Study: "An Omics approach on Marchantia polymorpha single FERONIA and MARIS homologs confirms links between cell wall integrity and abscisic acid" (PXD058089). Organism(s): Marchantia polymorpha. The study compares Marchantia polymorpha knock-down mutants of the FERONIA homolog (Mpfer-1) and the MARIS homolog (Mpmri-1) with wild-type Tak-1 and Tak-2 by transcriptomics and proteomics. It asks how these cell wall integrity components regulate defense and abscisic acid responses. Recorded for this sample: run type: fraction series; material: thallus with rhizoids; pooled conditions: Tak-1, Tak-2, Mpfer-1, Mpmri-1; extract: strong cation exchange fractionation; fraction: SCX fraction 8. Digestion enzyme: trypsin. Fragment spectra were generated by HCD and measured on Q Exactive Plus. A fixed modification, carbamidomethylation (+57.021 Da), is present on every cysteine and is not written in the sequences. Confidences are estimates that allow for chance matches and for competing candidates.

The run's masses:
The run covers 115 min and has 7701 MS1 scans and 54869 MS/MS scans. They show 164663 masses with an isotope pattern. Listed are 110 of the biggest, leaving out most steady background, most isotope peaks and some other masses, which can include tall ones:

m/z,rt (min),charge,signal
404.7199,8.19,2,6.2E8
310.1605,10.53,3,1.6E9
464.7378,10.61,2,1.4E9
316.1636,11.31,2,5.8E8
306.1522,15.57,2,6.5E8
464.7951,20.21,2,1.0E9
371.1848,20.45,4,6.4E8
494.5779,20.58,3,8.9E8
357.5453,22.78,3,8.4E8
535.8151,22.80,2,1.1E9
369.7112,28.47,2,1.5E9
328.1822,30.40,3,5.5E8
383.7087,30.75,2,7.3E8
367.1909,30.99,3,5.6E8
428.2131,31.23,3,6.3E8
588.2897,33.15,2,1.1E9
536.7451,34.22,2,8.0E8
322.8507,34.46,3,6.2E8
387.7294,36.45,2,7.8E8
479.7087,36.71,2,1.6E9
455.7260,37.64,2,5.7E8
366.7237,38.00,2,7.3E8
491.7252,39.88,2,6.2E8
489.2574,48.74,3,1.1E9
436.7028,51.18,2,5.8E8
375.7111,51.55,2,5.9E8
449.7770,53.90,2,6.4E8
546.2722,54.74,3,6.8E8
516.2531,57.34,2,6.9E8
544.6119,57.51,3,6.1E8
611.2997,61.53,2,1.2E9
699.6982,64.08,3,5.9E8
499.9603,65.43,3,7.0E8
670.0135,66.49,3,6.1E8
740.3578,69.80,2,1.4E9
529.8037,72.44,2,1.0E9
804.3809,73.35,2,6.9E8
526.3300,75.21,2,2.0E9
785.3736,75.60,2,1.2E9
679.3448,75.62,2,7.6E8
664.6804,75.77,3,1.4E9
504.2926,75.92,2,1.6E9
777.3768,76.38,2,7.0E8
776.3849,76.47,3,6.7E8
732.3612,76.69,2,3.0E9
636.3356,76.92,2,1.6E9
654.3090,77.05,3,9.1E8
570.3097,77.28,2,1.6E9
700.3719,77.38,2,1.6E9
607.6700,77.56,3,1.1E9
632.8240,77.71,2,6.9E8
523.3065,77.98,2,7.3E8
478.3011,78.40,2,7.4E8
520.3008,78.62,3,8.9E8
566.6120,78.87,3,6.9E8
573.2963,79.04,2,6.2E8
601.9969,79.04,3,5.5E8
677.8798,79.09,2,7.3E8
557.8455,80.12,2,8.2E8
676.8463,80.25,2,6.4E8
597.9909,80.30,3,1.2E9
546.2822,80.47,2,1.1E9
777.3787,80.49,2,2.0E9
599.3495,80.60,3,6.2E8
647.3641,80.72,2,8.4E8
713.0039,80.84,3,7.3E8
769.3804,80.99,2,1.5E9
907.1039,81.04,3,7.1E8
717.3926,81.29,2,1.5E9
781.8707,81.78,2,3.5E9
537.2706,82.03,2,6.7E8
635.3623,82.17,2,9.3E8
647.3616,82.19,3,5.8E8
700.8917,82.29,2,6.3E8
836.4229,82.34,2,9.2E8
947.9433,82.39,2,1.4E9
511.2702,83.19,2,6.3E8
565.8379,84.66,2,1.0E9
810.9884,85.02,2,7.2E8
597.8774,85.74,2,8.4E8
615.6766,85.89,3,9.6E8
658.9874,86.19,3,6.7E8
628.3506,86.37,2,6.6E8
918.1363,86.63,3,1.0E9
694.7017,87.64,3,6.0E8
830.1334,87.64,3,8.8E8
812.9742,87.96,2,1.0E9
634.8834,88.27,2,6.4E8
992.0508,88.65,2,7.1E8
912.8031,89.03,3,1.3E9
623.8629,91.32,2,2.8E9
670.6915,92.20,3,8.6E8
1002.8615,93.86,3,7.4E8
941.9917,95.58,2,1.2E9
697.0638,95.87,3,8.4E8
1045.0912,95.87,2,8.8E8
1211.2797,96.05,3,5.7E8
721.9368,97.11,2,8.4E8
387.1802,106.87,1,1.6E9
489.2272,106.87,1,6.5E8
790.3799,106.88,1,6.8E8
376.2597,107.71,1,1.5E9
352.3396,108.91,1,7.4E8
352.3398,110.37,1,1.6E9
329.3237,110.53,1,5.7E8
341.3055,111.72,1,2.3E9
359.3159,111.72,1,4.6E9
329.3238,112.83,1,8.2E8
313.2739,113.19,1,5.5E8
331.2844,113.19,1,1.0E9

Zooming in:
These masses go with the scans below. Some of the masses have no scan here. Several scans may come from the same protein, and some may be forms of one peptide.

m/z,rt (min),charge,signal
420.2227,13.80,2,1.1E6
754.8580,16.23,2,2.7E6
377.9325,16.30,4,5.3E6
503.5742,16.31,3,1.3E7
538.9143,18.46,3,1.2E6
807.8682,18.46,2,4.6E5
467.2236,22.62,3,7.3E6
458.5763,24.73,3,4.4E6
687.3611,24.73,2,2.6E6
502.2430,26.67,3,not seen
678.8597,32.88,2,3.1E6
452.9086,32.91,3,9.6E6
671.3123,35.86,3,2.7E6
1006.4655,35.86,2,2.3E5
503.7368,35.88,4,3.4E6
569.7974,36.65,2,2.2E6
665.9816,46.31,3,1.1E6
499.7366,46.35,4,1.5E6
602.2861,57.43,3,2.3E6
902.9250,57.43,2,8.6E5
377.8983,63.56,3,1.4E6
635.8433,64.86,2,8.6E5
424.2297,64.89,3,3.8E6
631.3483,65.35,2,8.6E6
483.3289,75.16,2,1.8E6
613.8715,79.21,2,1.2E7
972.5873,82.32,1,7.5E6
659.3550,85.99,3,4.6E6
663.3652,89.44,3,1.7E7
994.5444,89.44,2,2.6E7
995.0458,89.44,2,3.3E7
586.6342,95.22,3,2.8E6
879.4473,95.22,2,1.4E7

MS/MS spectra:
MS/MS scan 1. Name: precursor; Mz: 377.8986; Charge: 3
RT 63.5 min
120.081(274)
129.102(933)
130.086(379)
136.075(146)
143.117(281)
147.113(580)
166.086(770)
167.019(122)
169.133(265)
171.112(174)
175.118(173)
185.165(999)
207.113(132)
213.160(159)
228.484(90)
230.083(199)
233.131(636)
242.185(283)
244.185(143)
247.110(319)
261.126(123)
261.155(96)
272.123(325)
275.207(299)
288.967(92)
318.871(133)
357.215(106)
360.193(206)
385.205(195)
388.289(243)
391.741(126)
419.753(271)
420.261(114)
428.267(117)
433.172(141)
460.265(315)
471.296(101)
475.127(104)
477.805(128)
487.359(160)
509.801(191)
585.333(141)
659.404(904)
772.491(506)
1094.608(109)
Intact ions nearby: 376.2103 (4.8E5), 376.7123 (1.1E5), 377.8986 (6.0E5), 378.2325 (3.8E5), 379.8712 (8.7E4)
Fragment ions:
- y1, 147.113
- y2, 275.207
- y3, 388.289
- y4, 487.359
- y4^2, 244.185
- y6, 659.404
- y7, 772.491
- y8^2, 460.265
- y9^2, 509.801
- b2, 213.160
- b3, 360.193
- y1-18, 129.102
- y1-17, 130.086
- y8-64^2, 428.267
- y9-64^2, 477.805
- a2, 185.165
- int(IG-28), 143.117
- int(IG), 171.112
- int(M(ox)I-28), 233.131
- int(LK), 242.185
- int(VM(ox)), 247.110
- int(M(ox)I), 261.126
- int(GDV), 272.123
- int(IGDV), 385.205
- int(M(ox)IGD), 433.172
Possible sequences:
1. IVM(ox)IGDVLKK	high
Source protein: Tyrosine-protein phosphatase domain-containing protein (AXG93_669s1190, A0A176WA32)

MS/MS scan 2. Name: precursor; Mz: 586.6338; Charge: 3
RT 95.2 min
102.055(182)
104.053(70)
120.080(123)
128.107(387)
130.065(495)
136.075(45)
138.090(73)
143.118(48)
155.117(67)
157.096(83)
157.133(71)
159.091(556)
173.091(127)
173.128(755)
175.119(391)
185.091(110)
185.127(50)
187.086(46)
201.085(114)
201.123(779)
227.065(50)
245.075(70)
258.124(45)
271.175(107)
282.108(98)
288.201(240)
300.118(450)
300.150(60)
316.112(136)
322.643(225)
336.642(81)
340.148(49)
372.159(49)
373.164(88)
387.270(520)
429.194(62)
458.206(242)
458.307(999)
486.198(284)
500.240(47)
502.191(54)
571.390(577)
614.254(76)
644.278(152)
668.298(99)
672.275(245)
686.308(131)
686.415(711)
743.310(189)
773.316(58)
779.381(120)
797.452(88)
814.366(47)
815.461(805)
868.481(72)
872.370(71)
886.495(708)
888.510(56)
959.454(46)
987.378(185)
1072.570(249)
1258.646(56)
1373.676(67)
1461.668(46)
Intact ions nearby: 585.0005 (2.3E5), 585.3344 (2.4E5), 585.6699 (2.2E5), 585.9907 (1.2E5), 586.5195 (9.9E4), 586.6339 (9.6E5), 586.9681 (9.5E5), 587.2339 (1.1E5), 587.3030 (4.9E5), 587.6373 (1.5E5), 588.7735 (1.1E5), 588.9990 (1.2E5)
Fragment ions:
- y1, 175.119
- y2, 288.201
- y3, 387.270
- y4, 458.307
- y5, 571.390
- y6, 686.415
- y7, 815.461
- y8, 886.495
- y9, 1072.570
- y10, 1258.646
- y11, 1373.676
- y13^2, 779.381
- b2, 201.123
- b5, 500.240
- b6, 686.308
- y2-17, 271.175
- y7-18, 797.452
- y8-18, 868.481
- b6-18, 668.298
- a2, 173.128
- int(PS-28), 157.096
- int(LA-28), 157.133
- int(AE-28), 173.091
- int(PS), 185.091
- int(LA), 185.127
- int(AE), 201.085
- int(ED-18), 227.065
- int(ED), 245.075
- int(WA), 258.124
- int(PSD-18), 282.108
- int(PSD), 300.118
- int(AED), 316.112
- int(WW), 373.164
- int(AEDL), 429.194
- int(PSDW), 486.198
- int(WAED), 502.191
- int(PSDWW), 672.275
- int(PSDWWA), 743.310
- E immonium, 102.055
- W immonium, 159.091
Possible sequences:
1. VTPSDWWAEDLAVLR	high
Source protein: NPH3 domain-containing protein (AXG93_1513s1120, A0A176WCD9)

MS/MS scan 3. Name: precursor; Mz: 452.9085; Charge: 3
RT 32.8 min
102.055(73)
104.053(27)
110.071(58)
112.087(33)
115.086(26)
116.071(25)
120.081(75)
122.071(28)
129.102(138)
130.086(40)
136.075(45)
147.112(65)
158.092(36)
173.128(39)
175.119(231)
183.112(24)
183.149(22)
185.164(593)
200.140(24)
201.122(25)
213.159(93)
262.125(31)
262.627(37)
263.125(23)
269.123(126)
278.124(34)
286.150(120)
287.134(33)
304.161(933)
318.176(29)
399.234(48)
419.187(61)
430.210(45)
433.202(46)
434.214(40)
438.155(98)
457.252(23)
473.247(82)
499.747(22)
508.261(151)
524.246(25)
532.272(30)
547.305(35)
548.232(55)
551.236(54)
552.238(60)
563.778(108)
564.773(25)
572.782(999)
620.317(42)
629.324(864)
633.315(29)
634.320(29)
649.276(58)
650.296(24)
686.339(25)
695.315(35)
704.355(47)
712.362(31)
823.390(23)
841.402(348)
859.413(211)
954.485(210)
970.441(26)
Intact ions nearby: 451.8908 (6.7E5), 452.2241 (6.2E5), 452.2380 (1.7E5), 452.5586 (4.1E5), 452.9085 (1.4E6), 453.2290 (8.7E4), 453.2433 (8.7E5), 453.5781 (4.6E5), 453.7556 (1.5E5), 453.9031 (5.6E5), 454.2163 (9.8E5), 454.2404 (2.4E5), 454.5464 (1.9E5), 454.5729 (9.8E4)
Fragment ions:
- y1, 175.119
- y2, 304.161
- y3, 419.187
- y4, 548.232
- y5, 649.276
- y7, 859.413
- y7^2, 430.210
- y8^2, 508.261
- y9^2, 572.782
- y10^2, 629.324
- b2, 213.159
- y1-17, 158.092
- y2-18, 286.150
- y2-17, 287.134
- y7-18, 841.402
- y8-17^2, 499.747
- y9-18^2, 563.778
- y10-18^2, 620.317
- a2, 185.164
- int(IER), 399.234
- E immonium, 102.055
- R-17 immonium, 112.087
Possible sequences:
1. VIERPLTEDER	high
Source protein: Tyrosine-protein phosphatase domain-containing protein (AXG93_669s1190, A0A176WA32)

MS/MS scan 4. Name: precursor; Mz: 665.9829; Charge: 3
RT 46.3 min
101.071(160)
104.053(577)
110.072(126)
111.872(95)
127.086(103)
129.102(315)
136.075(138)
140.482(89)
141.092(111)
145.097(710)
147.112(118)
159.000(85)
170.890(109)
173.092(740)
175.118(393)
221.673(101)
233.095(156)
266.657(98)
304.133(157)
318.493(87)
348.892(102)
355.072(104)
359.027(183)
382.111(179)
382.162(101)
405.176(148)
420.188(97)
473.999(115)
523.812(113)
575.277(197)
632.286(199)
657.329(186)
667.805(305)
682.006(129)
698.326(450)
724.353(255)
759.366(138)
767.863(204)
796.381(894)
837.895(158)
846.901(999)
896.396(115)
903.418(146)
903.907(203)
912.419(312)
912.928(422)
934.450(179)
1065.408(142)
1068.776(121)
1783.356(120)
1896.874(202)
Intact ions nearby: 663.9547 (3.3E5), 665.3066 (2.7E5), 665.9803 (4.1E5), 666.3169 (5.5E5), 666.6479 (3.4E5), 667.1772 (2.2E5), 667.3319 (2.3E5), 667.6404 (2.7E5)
Fragment ions:
- y1, 175.118
- y6, 698.326
- y8, 934.450
- y11^2, 632.286
- y12^2, 667.805
- y13^2, 724.353
- y14^2, 767.863
- y15^2, 796.381
- y16^2, 846.901
- y17^2, 912.419
- b2, 173.092
- b3, 304.133
- b4, 405.176
- y14-17^2, 759.366
- y16-18^2, 837.895
- y17-18^2, 903.418
- y17-17^2, 903.907
- a2, 145.097
- int(MT), 233.095
- Q immonium, 101.071
- M immonium, 104.053
- H immonium, 110.072
- y17^2 isotope, 912.928
Possible sequences:
1. TAMTGSLADVDHVGHNSQR	high
Source protein: NPH3 domain-containing protein (AXG93_1513s1120, A0A176WCD9)

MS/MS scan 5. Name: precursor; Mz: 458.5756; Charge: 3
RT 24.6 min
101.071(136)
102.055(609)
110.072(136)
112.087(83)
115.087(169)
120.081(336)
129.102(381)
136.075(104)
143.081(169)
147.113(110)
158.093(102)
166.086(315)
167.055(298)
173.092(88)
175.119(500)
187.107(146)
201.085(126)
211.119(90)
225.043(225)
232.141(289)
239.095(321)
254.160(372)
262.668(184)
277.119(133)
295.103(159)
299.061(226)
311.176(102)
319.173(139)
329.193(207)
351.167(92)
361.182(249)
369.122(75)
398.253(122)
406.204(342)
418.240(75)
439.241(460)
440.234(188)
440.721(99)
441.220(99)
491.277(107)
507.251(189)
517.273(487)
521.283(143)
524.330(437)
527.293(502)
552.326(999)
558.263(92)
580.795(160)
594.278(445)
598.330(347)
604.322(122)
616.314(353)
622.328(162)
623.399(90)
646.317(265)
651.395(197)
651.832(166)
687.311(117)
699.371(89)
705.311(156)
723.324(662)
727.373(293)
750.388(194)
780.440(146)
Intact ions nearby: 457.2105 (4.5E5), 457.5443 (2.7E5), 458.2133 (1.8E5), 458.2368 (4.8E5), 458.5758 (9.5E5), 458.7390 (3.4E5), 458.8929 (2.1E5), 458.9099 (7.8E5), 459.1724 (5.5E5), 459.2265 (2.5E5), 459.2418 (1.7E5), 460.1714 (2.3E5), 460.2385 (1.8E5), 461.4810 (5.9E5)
Fragment ions:
- y1, 175.119
- y3, 319.173
- y4, 406.204
- y5, 507.251
- y6, 594.278
- y7, 723.324
- y12^2, 651.832
- b4, 439.241
- b5, 552.326
- b6, 651.395
- b7, 780.440
- y1-17, 158.093
- y7-18, 705.311
- b2-17, 211.119
- a5, 524.330
- a6, 623.399
- E immonium, 102.055
- R-17 immonium, 112.087
Possible sequences:
1. ARPNIVESTSGSR	high
Source protein: Prohibitin (Mp_1g10410, A0AAF6ANM8)

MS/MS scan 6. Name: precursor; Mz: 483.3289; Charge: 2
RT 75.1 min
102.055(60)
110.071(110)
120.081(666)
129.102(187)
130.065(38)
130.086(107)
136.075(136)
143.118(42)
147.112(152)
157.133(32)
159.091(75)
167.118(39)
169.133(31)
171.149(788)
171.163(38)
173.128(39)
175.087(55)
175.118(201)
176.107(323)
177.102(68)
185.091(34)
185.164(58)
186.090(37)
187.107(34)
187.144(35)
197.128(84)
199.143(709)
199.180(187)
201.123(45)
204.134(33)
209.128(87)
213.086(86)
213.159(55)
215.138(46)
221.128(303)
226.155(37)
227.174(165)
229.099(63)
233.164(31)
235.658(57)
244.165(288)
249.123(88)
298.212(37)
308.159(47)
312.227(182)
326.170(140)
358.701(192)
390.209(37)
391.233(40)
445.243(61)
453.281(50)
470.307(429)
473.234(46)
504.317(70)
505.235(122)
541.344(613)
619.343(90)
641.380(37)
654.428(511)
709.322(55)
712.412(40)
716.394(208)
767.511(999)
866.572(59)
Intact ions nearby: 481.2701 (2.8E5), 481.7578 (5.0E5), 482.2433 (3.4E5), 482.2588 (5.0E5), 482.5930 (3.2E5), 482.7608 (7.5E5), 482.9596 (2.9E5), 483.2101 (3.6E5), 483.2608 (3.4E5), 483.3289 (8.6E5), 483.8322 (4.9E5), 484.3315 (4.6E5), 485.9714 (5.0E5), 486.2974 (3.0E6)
Fragment ions:
- y1, 175.118
- y4, 470.307
- y4^2, 235.658
- y5, 541.344
- y6, 654.428
- y7, 767.511
- y8, 866.572
- b2, 199.143
- b3, 312.227
- y4-17, 453.281
- a2, 171.149
- int(PV-28), 169.133
- int(VL-28), 185.164
- int(PV), 197.128
- int(LL-28), 199.180
- int(VL), 213.159
- int(LL), 227.174
- int(LLA), 298.212
Possible sequences:
1. VVLLAPVVR	fairly high
Source protein: Lipase (Mp_1g15860, A0AAF6AQM0)

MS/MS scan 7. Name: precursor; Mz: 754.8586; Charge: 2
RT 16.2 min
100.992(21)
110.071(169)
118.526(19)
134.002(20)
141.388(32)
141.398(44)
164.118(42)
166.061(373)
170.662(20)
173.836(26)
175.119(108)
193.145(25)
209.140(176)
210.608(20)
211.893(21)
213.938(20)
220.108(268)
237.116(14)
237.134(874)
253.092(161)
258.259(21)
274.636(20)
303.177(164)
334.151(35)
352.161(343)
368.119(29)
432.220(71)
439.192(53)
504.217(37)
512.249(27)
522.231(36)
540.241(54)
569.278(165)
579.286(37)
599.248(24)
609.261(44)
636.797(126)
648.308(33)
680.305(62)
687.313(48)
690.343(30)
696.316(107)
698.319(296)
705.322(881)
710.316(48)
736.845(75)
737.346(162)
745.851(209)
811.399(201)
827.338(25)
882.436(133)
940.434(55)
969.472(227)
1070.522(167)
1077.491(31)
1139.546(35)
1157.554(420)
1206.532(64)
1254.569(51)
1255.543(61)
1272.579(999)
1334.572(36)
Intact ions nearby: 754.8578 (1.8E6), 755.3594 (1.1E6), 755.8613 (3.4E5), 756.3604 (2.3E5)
Fragment ions:
- y1, 175.119
- y2, 303.177
- y3, 432.220
- y4, 569.278
- y7, 882.436
- y8, 969.472
- y9, 1070.522
- y10, 1157.554
- y10^2, 579.286
- y11, 1272.579
- y11^2, 636.797
- y12^2, 705.322
- b2, 237.134
- b3, 352.161
- b4, 439.192
- b5, 540.241
- b8, 811.399
- b9, 940.434
- b10, 1077.491
- b11, 1206.532
- y10-18, 1139.546
- y11-18, 1254.569
- y11-17, 1255.543
- y12-18^2, 696.316
- b3-18, 334.151
- b5-18, 522.231
- b6-18, 609.261
- b7-18, 680.305
- a2, 209.140
- a5, 512.249
- prec-18^2, 745.851
- int(HD), 253.092
- H immonium, 110.071
Possible sequences:
1. VHDSTSAIEHEQR	high
Source protein: NPH3 domain-containing protein (AXG93_1513s1120, A0A176WCD9)

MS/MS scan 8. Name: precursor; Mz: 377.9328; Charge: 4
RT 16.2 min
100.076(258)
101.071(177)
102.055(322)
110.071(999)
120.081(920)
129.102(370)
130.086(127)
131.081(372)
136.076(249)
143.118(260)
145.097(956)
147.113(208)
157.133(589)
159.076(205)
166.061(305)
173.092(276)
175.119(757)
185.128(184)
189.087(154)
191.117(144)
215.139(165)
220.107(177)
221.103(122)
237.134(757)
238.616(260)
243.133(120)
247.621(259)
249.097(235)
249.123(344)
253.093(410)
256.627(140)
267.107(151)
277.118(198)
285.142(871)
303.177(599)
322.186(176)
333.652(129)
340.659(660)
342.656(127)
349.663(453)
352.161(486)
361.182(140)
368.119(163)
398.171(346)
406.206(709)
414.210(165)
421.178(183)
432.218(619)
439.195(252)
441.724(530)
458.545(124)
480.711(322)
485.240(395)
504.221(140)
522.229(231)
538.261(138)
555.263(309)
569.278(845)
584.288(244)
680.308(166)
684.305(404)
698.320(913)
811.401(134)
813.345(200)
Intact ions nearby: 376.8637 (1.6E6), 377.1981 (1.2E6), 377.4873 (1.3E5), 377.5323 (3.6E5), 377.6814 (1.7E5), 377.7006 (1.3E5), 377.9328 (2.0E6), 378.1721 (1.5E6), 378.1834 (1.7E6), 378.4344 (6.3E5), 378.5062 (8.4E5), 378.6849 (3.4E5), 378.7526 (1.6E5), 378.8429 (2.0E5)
The same neutral mass as scan 7, at another charge and at about the same time. Shared peaks include scan 7's b2, b3, b4, y1, y2, y3 and y4.
Fragment ions:
- y1, 175.119
- y2, 303.177
- y3, 432.218
- y4, 569.278
- y4^2, 285.142
- y7^2, 441.724
- y8^2, 485.240
- b2, 237.134
- b3, 352.161
- b4, 439.195
- y3-18, 414.210
- b4-18, 421.178
- b5-18, 522.229
- int(SA-28), 131.081
- int(AI-28), 157.133
- int(SA), 159.076
- int(AI), 185.128
- int(ST), 189.087
- int(IE-28), 215.139
- int(IE), 243.133
- int(EH-18), 249.097
- int(HD), 253.093
- int(EH), 267.107
- Q immonium, 101.071
- E immonium, 102.055
- H immonium, 110.071
Possible sequences:
1. VHDSTSAIEHEQR	high
Source protein: NPH3 domain-containing protein (AXG93_1513s1120, A0A176WCD9)

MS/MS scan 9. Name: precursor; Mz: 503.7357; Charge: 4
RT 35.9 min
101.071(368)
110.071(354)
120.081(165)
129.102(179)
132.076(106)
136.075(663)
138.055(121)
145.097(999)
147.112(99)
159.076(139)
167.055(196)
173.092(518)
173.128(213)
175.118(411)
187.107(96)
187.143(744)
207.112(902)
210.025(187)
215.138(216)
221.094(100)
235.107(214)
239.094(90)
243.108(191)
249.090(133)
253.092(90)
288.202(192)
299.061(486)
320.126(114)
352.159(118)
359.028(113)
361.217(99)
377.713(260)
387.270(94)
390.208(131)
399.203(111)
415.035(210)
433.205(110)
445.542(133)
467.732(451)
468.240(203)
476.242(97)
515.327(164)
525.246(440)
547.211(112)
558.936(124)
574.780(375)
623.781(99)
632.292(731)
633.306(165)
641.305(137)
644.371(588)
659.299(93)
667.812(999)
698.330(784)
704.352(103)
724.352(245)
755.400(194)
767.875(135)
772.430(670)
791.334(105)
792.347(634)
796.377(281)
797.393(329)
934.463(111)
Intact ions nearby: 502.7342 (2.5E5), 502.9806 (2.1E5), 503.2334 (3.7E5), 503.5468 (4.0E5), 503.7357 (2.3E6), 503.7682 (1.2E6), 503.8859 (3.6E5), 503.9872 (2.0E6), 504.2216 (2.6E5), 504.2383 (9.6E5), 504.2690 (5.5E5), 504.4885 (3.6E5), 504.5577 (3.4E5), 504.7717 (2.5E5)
Compared with scan 4, the neutral mass is about 15.99 Da heavier. Recurring here: scan 4's y1, y6, y8, y11^2, y12^2, y13^2, y14^2 and y15^2. Shifted by that mass: scan 4's b3 to 320.126.
Fragment ions:
- y1, 175.118
- y3, 390.208
- y5, 641.305
- y6, 698.330
- y7, 797.393
- y7^2, 399.203
- y8, 934.463
- y8^2, 467.732
- y9^2, 525.246
- y10^2, 574.780
- y11^2, 632.292
- y12^2, 667.812
- y12^3, 445.542
- y13^2, 724.352
- y14^2, 767.875
- y15^2, 796.377
- b2, 173.092
- b3, 320.126
- y11-17^2, 623.781
- y12-17^2, 659.299
- b6-18, 547.211
- a2, 145.097
- int(TG), 159.076
- int(M(ox)T-28), 221.094
- int(M(ox)T), 249.090
- int(DH), 253.092
- int(VDH), 352.159
- Q immonium, 101.071
- H immonium, 110.071
Possible sequences:
1. TAM(ox)TGSLADVDHVGHNSQR	high
Source protein: NPH3 domain-containing protein (AXG93_1513s1120, A0A176WCD9)
Looks chimeric with: AYQEQVLR/2 at m/z 503.77, with b2 235.107, y2 288.202, y3 387.270, y4 515.327, y5 644.371, y6 772.430

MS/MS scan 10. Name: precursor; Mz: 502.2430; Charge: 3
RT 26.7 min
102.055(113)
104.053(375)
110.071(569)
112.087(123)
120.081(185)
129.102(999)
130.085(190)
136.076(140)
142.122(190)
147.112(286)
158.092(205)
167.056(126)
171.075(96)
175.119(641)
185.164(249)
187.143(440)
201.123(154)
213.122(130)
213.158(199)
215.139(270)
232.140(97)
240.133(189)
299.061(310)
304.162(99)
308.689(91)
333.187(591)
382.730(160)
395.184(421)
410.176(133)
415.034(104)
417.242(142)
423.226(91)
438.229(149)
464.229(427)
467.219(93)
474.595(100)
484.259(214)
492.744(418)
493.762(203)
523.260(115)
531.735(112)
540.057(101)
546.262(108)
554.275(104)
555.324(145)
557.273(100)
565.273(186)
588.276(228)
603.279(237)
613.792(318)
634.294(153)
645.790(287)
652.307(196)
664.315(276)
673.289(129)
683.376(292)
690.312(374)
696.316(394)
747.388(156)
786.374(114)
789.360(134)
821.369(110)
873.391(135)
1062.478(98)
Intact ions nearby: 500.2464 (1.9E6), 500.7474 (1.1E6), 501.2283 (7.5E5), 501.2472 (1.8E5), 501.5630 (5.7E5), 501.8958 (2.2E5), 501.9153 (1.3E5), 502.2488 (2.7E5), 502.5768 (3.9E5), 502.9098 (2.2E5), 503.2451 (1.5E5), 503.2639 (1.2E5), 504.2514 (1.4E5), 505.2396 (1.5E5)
Fragment ions:
- y1, 147.112
- y5, 690.312
- y7^2, 467.219
- y8, 1062.478
- y8^2, 531.735
- y9^2, 588.276
- y10^2, 645.790
- y11^2, 696.316
- b2, 215.139
- y1-18, 129.102
- y1-17, 130.085
- y5-17, 673.289
- y10-64^2, 613.792
- y11-64^2, 664.315
- b5-18, 554.275
- a2, 187.143
- E immonium, 102.055
- M immonium, 104.053
- H immonium, 110.071
Possible sequences:
1. LTDLEKDHVCM(ox)K	high
Source protein: NPH3 domain-containing protein (AXG93_1513s1120, A0A176WCD9)

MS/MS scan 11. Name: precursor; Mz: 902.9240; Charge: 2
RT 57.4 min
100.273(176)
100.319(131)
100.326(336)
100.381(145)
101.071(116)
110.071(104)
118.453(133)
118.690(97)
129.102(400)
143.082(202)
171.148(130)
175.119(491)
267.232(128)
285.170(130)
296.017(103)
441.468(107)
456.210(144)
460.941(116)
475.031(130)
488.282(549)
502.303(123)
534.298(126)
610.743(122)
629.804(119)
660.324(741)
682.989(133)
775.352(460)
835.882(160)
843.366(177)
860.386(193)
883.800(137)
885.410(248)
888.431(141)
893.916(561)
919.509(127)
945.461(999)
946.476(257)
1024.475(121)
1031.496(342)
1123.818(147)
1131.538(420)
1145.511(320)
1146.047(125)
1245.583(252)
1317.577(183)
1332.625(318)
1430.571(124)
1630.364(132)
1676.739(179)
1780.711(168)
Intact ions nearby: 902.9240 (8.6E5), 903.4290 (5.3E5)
Fragment ions:
- y1, 175.119
- y4, 488.282
- y6, 660.324
- y7, 775.352
- y8, 888.431
- y9, 945.461
- y10, 1131.538
- y11, 1245.583
- y12, 1332.625
- y15, 1676.739
- b7, 860.386
- b10, 1145.511
- b12, 1317.577
- b4-17, 456.210
- b7-17, 843.366
- prec-18^2, 893.916
- Q immonium, 101.071
Possible sequences:
1. KSEQSNWGIDGDAIER	high
Source protein: Tyrosine-protein phosphatase domain-containing protein (AXG93_669s1190, A0A176WA32)

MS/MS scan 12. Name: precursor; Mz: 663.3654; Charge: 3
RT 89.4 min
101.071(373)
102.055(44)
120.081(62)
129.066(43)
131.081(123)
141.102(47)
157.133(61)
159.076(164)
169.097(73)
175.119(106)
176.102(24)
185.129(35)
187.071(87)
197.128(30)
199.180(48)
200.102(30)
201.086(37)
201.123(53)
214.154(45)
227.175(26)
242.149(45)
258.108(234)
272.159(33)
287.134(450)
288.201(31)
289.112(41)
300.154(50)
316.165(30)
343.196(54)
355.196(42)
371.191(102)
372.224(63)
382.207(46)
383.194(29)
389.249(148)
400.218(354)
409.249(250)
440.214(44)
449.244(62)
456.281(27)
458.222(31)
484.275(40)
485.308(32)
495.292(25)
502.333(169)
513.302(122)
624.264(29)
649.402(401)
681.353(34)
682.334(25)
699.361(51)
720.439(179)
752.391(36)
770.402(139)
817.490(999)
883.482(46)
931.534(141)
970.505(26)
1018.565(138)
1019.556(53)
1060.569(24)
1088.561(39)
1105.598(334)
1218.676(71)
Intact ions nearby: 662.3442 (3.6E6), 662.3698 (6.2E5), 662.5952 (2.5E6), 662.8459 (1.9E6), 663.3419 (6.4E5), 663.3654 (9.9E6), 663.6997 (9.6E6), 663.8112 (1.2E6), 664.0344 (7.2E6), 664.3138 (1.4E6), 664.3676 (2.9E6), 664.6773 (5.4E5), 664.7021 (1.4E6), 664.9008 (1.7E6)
Fragment ions:
- y1, 175.119
- y2, 288.201
- y3, 389.249
- y4, 502.333
- y5, 649.402
- y6, 720.439
- y7, 817.490
- y7^2, 409.249
- y8, 931.534
- y9, 1018.565
- y10, 1105.598
- y11, 1218.676
- b2, 159.076
- b3, 287.134
- b4, 400.218
- b5, 513.302
- b7, 699.361
- b8, 770.402
- b9, 883.482
- y3-17, 372.224
- y4-17, 485.308
- y10-17, 1088.561
- b4-18, 382.207
- b4-17, 383.194
- b5-18, 495.292
- b7-18, 681.353
- b7-17, 682.334
- b8-18, 752.391
- a2, 131.081
- int(PA-28), 141.102
- int(AI-28), 157.133
- int(PA), 169.097
- int(AI), 185.129
- int(GE), 187.071
- int(LI-28), 199.180
- int(AQ), 200.102
- int(EA), 201.086
- int(IS), 201.123
- int(QL-28), 214.154
- int(LI), 227.175
- int(QL), 242.149
- int(GEA), 258.108
- int(AIS), 272.159
- int(SSN), 289.112
- int(IGE), 300.154
- int(PAF), 316.165
- int(IGEA), 371.191
- Q immonium, 101.071
- E immonium, 102.055
- F immonium, 120.081
Possible sequences:
1. SAQLIGEAISSNPAFITLR	high
Source protein: Prohibitin (Mp_1g10410, A0AAF6ANM8)

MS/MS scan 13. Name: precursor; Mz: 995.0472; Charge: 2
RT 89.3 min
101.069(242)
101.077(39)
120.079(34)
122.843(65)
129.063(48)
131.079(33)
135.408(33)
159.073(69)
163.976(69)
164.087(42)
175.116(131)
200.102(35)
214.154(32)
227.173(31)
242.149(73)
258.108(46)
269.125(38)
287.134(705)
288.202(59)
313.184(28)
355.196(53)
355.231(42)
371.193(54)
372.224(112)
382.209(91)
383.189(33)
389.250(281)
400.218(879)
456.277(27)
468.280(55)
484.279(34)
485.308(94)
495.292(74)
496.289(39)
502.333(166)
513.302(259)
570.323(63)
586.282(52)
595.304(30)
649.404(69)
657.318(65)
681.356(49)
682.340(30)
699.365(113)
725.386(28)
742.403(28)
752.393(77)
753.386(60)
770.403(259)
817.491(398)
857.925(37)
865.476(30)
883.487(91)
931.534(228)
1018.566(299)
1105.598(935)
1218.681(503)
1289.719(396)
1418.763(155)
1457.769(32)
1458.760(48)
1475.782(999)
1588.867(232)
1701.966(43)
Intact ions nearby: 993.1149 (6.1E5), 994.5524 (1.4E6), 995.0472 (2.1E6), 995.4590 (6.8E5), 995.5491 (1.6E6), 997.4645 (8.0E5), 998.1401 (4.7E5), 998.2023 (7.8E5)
Fragment ions:
- y1, 175.116
- y2, 288.202
- y3, 389.250
- y4, 502.333
- y5, 649.404
- y7, 817.491
- y8, 931.534
- y9, 1018.566
- y10, 1105.598
- y11, 1218.681
- y12, 1289.719
- y13, 1418.763
- y14, 1475.782
- y15, 1588.867
- b2, 159.073
- b3, 287.134
- b4, 400.218
- b5, 513.302
- b6, 570.323
- b7, 699.365
- b8, 770.403
- b9, 883.487
- y3-17, 372.224
- y4-17, 485.308
- y14-18, 1457.769
- y14-17, 1458.760
- b3-18, 269.125
- b4-18, 382.209
- b4-17, 383.189
- b5-18, 495.292
- b7-18, 681.356
- b7-17, 682.340
- b8-18, 752.393
- b9-18, 865.476
- a2, 131.079
- a8, 742.403
- int(AQ), 200.102
- int(QL-28), 214.154
- int(LI), 227.173
- int(QL), 242.149
- int(GEA), 258.108
- int(AQL), 313.184
- int(QLI), 355.231
- int(IGEA), 371.193
- Q immonium, 101.069
- F immonium, 120.079
Possible sequences:
1. SAQLIGEAISSNPAFITLR selected as M+1	high
Source protein: Prohibitin (Mp_1g10410, A0AAF6ANM8)

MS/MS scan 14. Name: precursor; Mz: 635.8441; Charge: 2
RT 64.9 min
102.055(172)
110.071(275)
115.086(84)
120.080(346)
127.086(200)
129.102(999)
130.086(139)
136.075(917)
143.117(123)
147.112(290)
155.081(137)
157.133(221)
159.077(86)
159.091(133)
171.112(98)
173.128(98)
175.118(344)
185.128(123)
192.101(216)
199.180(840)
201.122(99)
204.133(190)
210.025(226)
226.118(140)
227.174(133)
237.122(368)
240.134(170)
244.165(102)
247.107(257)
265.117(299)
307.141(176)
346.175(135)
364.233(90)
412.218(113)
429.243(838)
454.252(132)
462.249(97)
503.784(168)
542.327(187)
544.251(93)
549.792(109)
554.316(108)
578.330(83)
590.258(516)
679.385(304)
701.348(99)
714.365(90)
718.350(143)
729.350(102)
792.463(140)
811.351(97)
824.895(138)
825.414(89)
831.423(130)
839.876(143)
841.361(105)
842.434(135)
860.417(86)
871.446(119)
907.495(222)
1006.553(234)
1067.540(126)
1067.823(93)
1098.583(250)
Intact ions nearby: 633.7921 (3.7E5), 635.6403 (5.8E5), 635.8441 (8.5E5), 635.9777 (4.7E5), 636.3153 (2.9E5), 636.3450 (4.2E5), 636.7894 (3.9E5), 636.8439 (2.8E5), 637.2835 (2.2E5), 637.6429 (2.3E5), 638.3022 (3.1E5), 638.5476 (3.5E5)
Fragment ions:
- y1, 147.112
- y2, 204.133
- y4, 429.243
- y5, 542.327
- y6, 679.385
- y7, 792.463
- y8, 907.495
- y8^2, 454.252
- y9, 1006.553
- y9^2, 503.784
- y10^2, 554.316
- b2, 265.117
- b6, 729.350
- b7, 842.434
- b9, 1067.540
- y1-18, 129.102
- y1-17, 130.086
- y4-17, 412.218
- b2-18, 247.107
- b3-18, 346.175
- a2, 237.122
- int(TV-28), 173.128
- int(TV), 201.122
- int(PQ), 226.118
- int(LHL), 364.233
- H immonium, 110.071
- Y immonium, 136.075
Possible sequences:
1. YTVDLHLPQGK	high
Source protein: Tyrosine-protein phosphatase domain-containing protein (AXG93_669s1190, A0A176WA32)

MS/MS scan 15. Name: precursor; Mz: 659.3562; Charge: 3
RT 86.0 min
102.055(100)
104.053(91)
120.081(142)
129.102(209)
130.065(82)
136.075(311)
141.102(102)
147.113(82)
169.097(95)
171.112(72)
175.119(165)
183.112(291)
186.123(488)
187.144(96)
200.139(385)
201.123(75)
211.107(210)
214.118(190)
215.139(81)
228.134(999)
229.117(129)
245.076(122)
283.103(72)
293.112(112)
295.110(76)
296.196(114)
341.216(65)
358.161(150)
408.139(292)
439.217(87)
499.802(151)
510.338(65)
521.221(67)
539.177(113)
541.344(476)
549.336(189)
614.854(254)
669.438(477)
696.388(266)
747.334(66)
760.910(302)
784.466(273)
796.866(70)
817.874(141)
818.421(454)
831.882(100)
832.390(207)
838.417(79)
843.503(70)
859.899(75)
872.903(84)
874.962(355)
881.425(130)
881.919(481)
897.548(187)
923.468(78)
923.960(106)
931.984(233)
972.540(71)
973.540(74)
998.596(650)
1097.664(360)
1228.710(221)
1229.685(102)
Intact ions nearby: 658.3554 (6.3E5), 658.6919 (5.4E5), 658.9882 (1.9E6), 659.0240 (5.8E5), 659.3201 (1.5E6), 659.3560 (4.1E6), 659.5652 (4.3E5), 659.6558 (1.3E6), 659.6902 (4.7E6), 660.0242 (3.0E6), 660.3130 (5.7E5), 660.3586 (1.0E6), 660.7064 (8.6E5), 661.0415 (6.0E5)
Fragment ions:
- y1, 175.119
- y5, 541.344
- y6, 669.438
- y7, 784.466
- y8, 897.548
- y9, 998.596
- y9^2, 499.802
- y10, 1097.664
- y10^2, 549.336
- y11, 1228.710
- y11^2, 614.854
- y12^2, 696.388
- y13^2, 760.910
- y14^2, 818.421
- y15^2, 874.962
- y16^2, 931.984
- b2, 228.134
- b3, 341.216
- y16-17^2, 923.468
- b2-17, 211.107
- b4-17, 439.217
- a2, 200.139
- int(GI), 171.112
- int(VT-18), 183.112
- int(TL-28), 187.144
- int(VT), 201.123
- int(TL), 215.139
- int(LD), 229.117
- int(DE), 245.076
- int(EY), 293.112
- int(YM), 295.110
- int(LDE), 358.161
- int(DEY), 408.139
- int(LDEY), 521.221
- int(DEYM), 539.177
- E immonium, 102.055
- M immonium, 104.053
- Y immonium, 136.075
Possible sequences:
1. INLDEYMVTLDKPVGIR	high
Source protein: Tyrosine-protein phosphatase domain-containing protein (AXG93_669s1190, A0A176WA32)

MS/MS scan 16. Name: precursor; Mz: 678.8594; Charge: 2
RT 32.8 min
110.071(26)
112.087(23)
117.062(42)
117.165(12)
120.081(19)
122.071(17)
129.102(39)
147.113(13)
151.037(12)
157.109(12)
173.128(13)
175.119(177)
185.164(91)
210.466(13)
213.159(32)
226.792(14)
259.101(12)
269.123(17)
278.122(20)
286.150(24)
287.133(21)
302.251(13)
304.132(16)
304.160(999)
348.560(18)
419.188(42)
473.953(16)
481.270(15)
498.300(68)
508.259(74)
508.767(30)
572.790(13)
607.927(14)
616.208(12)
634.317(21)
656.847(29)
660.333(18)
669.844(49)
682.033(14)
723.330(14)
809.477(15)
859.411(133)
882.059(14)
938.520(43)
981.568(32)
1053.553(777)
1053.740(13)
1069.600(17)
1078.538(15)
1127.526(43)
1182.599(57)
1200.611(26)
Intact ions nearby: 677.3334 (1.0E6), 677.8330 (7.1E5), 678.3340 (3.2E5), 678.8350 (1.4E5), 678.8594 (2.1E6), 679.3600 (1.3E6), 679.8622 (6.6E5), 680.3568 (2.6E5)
Same neutral mass as scan 3, at another charge and at about the same time. Recurring here: that scan's b2, y1, y2, y3, y7, y8^2 and y9^2.
Fragment ions:
- y1, 175.119
- y2, 304.160
- y3, 419.188
- y7, 859.411
- y8^2, 508.259
- y9^2, 572.790
- b2, 213.159
- b4, 498.300
- b7, 809.477
- b8, 938.520
- b9, 1053.553
- b10, 1182.599
- y1-18, 157.109
- y2-18, 286.150
- y2-17, 287.133
- y9-17, 1127.526
- b4-17, 481.270
- a2, 185.164
- prec-18^2, 669.844
- R-17 immonium, 112.087
Possible sequences:
1. VIERPLTEDER	high
Source protein: Tyrosine-protein phosphatase domain-containing protein (AXG93_669s1190, A0A176WA32)

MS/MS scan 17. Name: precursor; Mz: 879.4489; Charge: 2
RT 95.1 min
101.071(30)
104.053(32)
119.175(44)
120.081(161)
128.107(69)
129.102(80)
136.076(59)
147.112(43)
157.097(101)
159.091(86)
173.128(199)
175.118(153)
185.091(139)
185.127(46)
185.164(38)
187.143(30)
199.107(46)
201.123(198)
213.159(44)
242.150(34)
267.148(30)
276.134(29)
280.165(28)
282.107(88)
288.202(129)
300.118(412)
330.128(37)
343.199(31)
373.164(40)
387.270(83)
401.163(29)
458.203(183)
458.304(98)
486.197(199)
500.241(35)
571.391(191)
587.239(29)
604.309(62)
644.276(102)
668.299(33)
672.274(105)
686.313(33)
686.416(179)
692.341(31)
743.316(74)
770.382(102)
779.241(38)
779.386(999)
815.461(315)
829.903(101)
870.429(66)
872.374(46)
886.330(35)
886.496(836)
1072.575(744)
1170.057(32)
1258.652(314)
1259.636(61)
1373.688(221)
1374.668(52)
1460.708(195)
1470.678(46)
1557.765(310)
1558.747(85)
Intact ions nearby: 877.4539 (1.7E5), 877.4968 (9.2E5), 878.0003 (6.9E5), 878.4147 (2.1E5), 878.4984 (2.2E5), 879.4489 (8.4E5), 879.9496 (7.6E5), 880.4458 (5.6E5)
Same neutral mass as scan 2, in a different charge state and at about the same time. Recurring here: that scan's y5, y6, y7, y8, y9, y10, y11 and y13^2.
Fragment ions:
- y1, 175.118
- y2, 288.202
- y3, 387.270
- y4, 458.304
- y5, 571.391
- y6, 686.416
- y7, 815.461
- y8, 886.496
- y9, 1072.575
- y10, 1258.652
- y11, 1373.688
- y12, 1460.708
- y13, 1557.765
- y13^2, 779.386
- y14^2, 829.903
- b2, 201.123
- b6, 686.313
- b13, 1470.678
- y13-18^2, 770.382
- b3-18, 280.165
- b6-18, 668.299
- a2, 173.128
- int(PS-28), 157.097
- int(PS), 185.091
- int(LA), 185.127
- int(VL-28), 185.164
- int(TP), 199.107
- int(VL), 213.159
- int(PSD-18), 282.107
- int(PSD), 300.118
- int(WW), 373.164
- int(TPSD), 401.163
- int(PSDW), 486.197
- int(PSDWW), 672.274
- int(PSDWWA), 743.316
- W immonium, 159.091
Possible sequences:
1. VTPSDWWAEDLAVLR	high
Source protein: NPH3 domain-containing protein (AXG93_1513s1120, A0A176WCD9)

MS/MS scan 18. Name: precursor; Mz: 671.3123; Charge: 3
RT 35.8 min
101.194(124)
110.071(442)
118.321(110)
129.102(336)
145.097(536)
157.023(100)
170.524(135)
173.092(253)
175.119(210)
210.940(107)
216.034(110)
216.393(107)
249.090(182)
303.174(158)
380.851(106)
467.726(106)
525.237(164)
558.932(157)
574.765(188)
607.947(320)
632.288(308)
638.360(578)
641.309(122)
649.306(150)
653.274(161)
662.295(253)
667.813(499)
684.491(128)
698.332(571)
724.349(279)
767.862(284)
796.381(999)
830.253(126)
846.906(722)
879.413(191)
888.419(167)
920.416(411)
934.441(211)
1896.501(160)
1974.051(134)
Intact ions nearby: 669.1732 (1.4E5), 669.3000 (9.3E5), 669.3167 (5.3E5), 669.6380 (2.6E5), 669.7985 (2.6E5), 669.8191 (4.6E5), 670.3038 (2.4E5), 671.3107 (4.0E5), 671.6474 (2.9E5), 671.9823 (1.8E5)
The same neutral mass as scan 9, in a different charge state and at about the same time. The peaks in common include that scan's y6, y8^2, y9^2, y11^2, y12^2, y13^2, y14^2 and y15^2.
Fragment ions:
- y1, 175.119
- y2, 303.174
- y5, 641.309
- y6, 698.332
- y8, 934.441
- y8^2, 467.726
- y9^2, 525.237
- y11^2, 632.288
- y12^2, 667.813
- y13^2, 724.349
- y14^2, 767.862
- y15^2, 796.381
- y16^2, 846.906
- y17^2, 920.416
- b2, 173.092
- y17-64^2, 888.419
- a2, 145.097
- int(M(ox)T), 249.090
- H immonium, 110.071
Possible sequences:
1. TAM(ox)TGSLADVDHVGHNSQR	high
Source protein: NPH3 domain-containing protein (AXG93_1513s1120, A0A176WCD9)

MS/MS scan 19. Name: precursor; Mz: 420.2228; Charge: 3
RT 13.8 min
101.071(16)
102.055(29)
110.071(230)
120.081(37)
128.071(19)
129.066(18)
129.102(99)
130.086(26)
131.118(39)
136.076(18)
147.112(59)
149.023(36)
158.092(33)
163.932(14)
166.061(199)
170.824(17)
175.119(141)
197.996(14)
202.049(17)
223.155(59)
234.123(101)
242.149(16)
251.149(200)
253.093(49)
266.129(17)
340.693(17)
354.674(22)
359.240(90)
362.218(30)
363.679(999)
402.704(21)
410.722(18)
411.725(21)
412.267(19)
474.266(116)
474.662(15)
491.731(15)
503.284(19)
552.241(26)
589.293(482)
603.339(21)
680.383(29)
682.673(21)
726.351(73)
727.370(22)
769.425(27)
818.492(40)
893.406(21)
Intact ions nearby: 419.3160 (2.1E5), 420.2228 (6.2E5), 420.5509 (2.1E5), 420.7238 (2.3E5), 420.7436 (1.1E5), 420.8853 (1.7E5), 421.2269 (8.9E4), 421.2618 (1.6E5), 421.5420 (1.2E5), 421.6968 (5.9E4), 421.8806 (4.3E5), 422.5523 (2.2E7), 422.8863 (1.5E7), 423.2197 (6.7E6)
Fragment ions: none
Possible sequences: no reliable match

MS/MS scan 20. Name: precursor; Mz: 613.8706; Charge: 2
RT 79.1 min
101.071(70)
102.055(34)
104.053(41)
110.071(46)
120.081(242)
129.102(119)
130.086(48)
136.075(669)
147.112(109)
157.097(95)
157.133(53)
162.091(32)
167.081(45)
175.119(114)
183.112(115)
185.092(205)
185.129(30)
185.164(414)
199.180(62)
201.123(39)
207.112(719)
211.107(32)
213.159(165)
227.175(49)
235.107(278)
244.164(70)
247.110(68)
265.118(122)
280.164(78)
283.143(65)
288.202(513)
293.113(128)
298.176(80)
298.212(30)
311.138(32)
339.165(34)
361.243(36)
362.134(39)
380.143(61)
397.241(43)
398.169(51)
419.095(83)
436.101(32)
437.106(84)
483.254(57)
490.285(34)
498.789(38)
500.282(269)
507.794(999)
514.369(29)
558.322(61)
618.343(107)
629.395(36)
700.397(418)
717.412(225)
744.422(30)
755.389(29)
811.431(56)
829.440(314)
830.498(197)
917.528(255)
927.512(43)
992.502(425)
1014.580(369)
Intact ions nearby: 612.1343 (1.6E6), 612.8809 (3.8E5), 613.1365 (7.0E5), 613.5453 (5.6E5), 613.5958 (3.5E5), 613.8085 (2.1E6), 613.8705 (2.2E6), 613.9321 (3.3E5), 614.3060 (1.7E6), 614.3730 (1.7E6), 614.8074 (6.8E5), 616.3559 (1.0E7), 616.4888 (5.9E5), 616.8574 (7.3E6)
Fragment ions:
- y1, 147.112
- y3, 361.243
- y4, 490.285
- y5, 618.343
- y6, 717.412
- y7, 830.498
- y8, 917.528
- y9, 1014.580
- y9^2, 507.794
- b2, 213.159
- b4, 397.241
- y1-18, 129.102
- y1-17, 130.086
- y9-18^2, 498.789
- a2, 185.164
- int(LPS-18), 280.164
- int(LPS), 298.176
- Q immonium, 101.071
- E immonium, 102.055
Possible sequences:
1. VLPSIVQETLK	high
Source protein: Prohibitin (Mp_1g10410, A0AAF6ANM8)
Looks chimeric with: SFYESLPDLR/2 at m/z 613.81, with y1 175.119, b2 235.107, y2 288.202, b3 398.169, y4 500.282, y6 700.397, y7 829.440, y8 992.502

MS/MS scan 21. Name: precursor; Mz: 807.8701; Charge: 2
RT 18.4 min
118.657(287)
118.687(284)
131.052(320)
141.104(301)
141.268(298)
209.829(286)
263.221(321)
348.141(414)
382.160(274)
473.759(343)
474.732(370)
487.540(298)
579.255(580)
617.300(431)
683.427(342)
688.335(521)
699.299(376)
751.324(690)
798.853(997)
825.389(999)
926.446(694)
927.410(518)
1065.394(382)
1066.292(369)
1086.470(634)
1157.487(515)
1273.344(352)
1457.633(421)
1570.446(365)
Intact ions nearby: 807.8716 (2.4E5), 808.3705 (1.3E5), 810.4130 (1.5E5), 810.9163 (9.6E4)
Fragment ions:
- y5, 617.300
- y6, 688.335
- y7, 825.389
- y8, 926.446
- y9, 1086.470
- y10^2, 579.255
- y13^2, 751.324
- b8, 927.410
- y12-17^2, 699.299
- prec-18^2, 798.853
Possible sequences:
1. LSQEACTHAAQNER	high
Source protein: NPH3 domain-containing protein (AXG93_1513s1120, A0A176WCD9)

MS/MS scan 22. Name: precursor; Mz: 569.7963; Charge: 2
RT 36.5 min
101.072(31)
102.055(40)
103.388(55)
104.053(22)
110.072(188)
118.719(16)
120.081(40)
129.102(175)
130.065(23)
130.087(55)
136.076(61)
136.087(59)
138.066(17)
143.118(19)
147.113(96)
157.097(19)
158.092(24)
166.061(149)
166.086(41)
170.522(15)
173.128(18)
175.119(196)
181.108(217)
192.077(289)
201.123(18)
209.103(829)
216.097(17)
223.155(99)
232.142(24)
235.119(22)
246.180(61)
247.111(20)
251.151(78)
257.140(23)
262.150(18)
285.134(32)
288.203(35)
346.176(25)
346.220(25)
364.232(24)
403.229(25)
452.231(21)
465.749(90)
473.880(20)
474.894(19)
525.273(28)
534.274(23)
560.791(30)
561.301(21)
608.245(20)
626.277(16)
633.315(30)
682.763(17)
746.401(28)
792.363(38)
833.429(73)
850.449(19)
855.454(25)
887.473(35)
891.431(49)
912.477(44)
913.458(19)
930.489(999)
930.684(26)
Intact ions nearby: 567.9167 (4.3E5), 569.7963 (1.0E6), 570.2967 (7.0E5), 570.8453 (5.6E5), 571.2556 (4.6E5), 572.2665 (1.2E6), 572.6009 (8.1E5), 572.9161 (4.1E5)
Fragment ions:
- y1, 175.119
- y3, 403.229
- y5, 633.315
- y6, 746.401
- y7, 833.429
- y8, 930.489
- y8^2, 465.749
- y9^2, 534.274
- b2, 209.103
- y1-17, 158.092
- y8-18, 912.477
- y8-17, 913.458
- y9-18^2, 525.273
- a2, 181.108
- prec-18^2, 560.791
- int(SL-28), 173.128
- int(SL), 201.123
- int(HP), 235.119
- E immonium, 102.055
- H immonium, 110.072
Possible sequences:
1. AHPSLTEIDR	high
Source protein: NPH3 domain-containing protein (AXG93_1513s1120, A0A176WCD9)

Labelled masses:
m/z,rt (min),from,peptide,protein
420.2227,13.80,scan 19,unassigned,-
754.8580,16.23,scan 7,VHDSTSAIEHEQR,NPH3 domain-containing protein (A0A176WCD9)
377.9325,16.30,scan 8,VHDSTSAIEHEQR,NPH3 domain-containing protein (A0A176WCD9)
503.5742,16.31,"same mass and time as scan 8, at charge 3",VHDSTSAIEHEQR,NPH3 domain-containing protein (A0A176WCD9)
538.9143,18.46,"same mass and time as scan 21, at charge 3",LSQEACTHAAQNER,NPH3 domain-containing protein (A0A176WCD9)
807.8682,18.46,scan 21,LSQEACTHAAQNER,NPH3 domain-containing protein (A0A176WCD9)
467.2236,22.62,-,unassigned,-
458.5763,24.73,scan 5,ARPNIVESTSGSR,Prohibitin (A0AAF6ANM8)
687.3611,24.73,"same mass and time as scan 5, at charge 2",ARPNIVESTSGSR,Prohibitin (A0AAF6ANM8)
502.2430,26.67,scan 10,LTDLEKDHVCM(ox)K,NPH3 domain-containing protein (A0A176WCD9)
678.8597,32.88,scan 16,VIERPLTEDER,Tyrosine-protein phosphatase domain-containing protein (A0A176WA32)
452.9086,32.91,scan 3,VIERPLTEDER,Tyrosine-protein phosphatase domain-containing protein (A0A176WA32)
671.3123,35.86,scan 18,TAM(ox)TGSLADVDHVGHNSQR,NPH3 domain-containing protein (A0A176WCD9)
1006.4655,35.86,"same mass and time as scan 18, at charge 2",TAM(ox)TGSLADVDHVGHNSQR,NPH3 domain-containing protein (A0A176WCD9)
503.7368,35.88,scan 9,TAM(ox)TGSLADVDHVGHNSQR,NPH3 domain-containing protein (A0A176WCD9)
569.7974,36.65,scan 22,AHPSLTEIDR,NPH3 domain-containing protein (A0A176WCD9)
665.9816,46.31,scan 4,TAMTGSLADVDHVGHNSQR,NPH3 domain-containing protein (A0A176WCD9)
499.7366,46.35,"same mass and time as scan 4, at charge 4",TAMTGSLADVDHVGHNSQR,NPH3 domain-containing protein (A0A176WCD9)
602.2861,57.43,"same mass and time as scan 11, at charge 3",KSEQSNWGIDGDAIER,Tyrosine-protein phosphatase domain-containing protein (A0A176WA32)
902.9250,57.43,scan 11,KSEQSNWGIDGDAIER,Tyrosine-protein phosphatase domain-containing protein (A0A176WA32)
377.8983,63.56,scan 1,IVM(ox)IGDVLKK,Tyrosine-protein phosphatase domain-containing protein (A0A176WA32)
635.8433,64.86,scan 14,YTVDLHLPQGK,Tyrosine-protein phosphatase domain-containing protein (A0A176WA32)
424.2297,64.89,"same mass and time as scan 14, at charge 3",YTVDLHLPQGK,Tyrosine-protein phosphatase domain-containing protein (A0A176WA32)
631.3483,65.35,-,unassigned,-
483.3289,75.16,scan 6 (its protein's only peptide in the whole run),VVLLAPVVR,Lipase (A0AAF6AQM0) (rests on one peptide)
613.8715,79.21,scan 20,VLPSIVQETLK,Prohibitin (A0AAF6ANM8)
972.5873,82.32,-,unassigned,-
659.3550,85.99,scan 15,INLDEYMVTLDKPVGIR,Tyrosine-protein phosphatase domain-containing protein (A0A176WA32)
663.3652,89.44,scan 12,SAQLIGEAISSNPAFITLR,Prohibitin (A0AAF6ANM8)
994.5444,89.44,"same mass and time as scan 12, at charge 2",SAQLIGEAISSNPAFITLR,Prohibitin (A0AAF6ANM8)
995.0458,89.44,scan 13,SAQLIGEAISSNPAFITLR selected as M+1,Prohibitin (A0AAF6ANM8)
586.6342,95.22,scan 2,VTPSDWWAEDLAVLR,NPH3 domain-containing protein (A0A176WCD9)
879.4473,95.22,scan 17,VTPSDWWAEDLAVLR,NPH3 domain-containing protein (A0A176WCD9)

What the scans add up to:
- Scans 1, 3, 11, 14, 15 and 16: 5 peptides of Tyrosine-protein phosphatase domain-containing protein (AXG93_669s1190, A0A176WA32). These scans cover residues 220-236, 261-270, 488-503, 656-666 and 723-733 of its 757 residues.
- Scans 2, 4, 7, 8, 9, 10, 17, 18, 21 and 22: 6 peptides of NPH3 domain-containing protein (AXG93_1513s1120, A0A176WCD9). These scans cover residues 319-333, 387-399, 564-573, 585-598, 617-635 and 671-682 of its 743 residues.
- Scans 5, 12, 13 and 20: 3 peptides of Prohibitin (Mp_1g10410, A0AAF6ANM8). These scans cover residues 82-94, 129-139 and 231-249 of its 320 residues.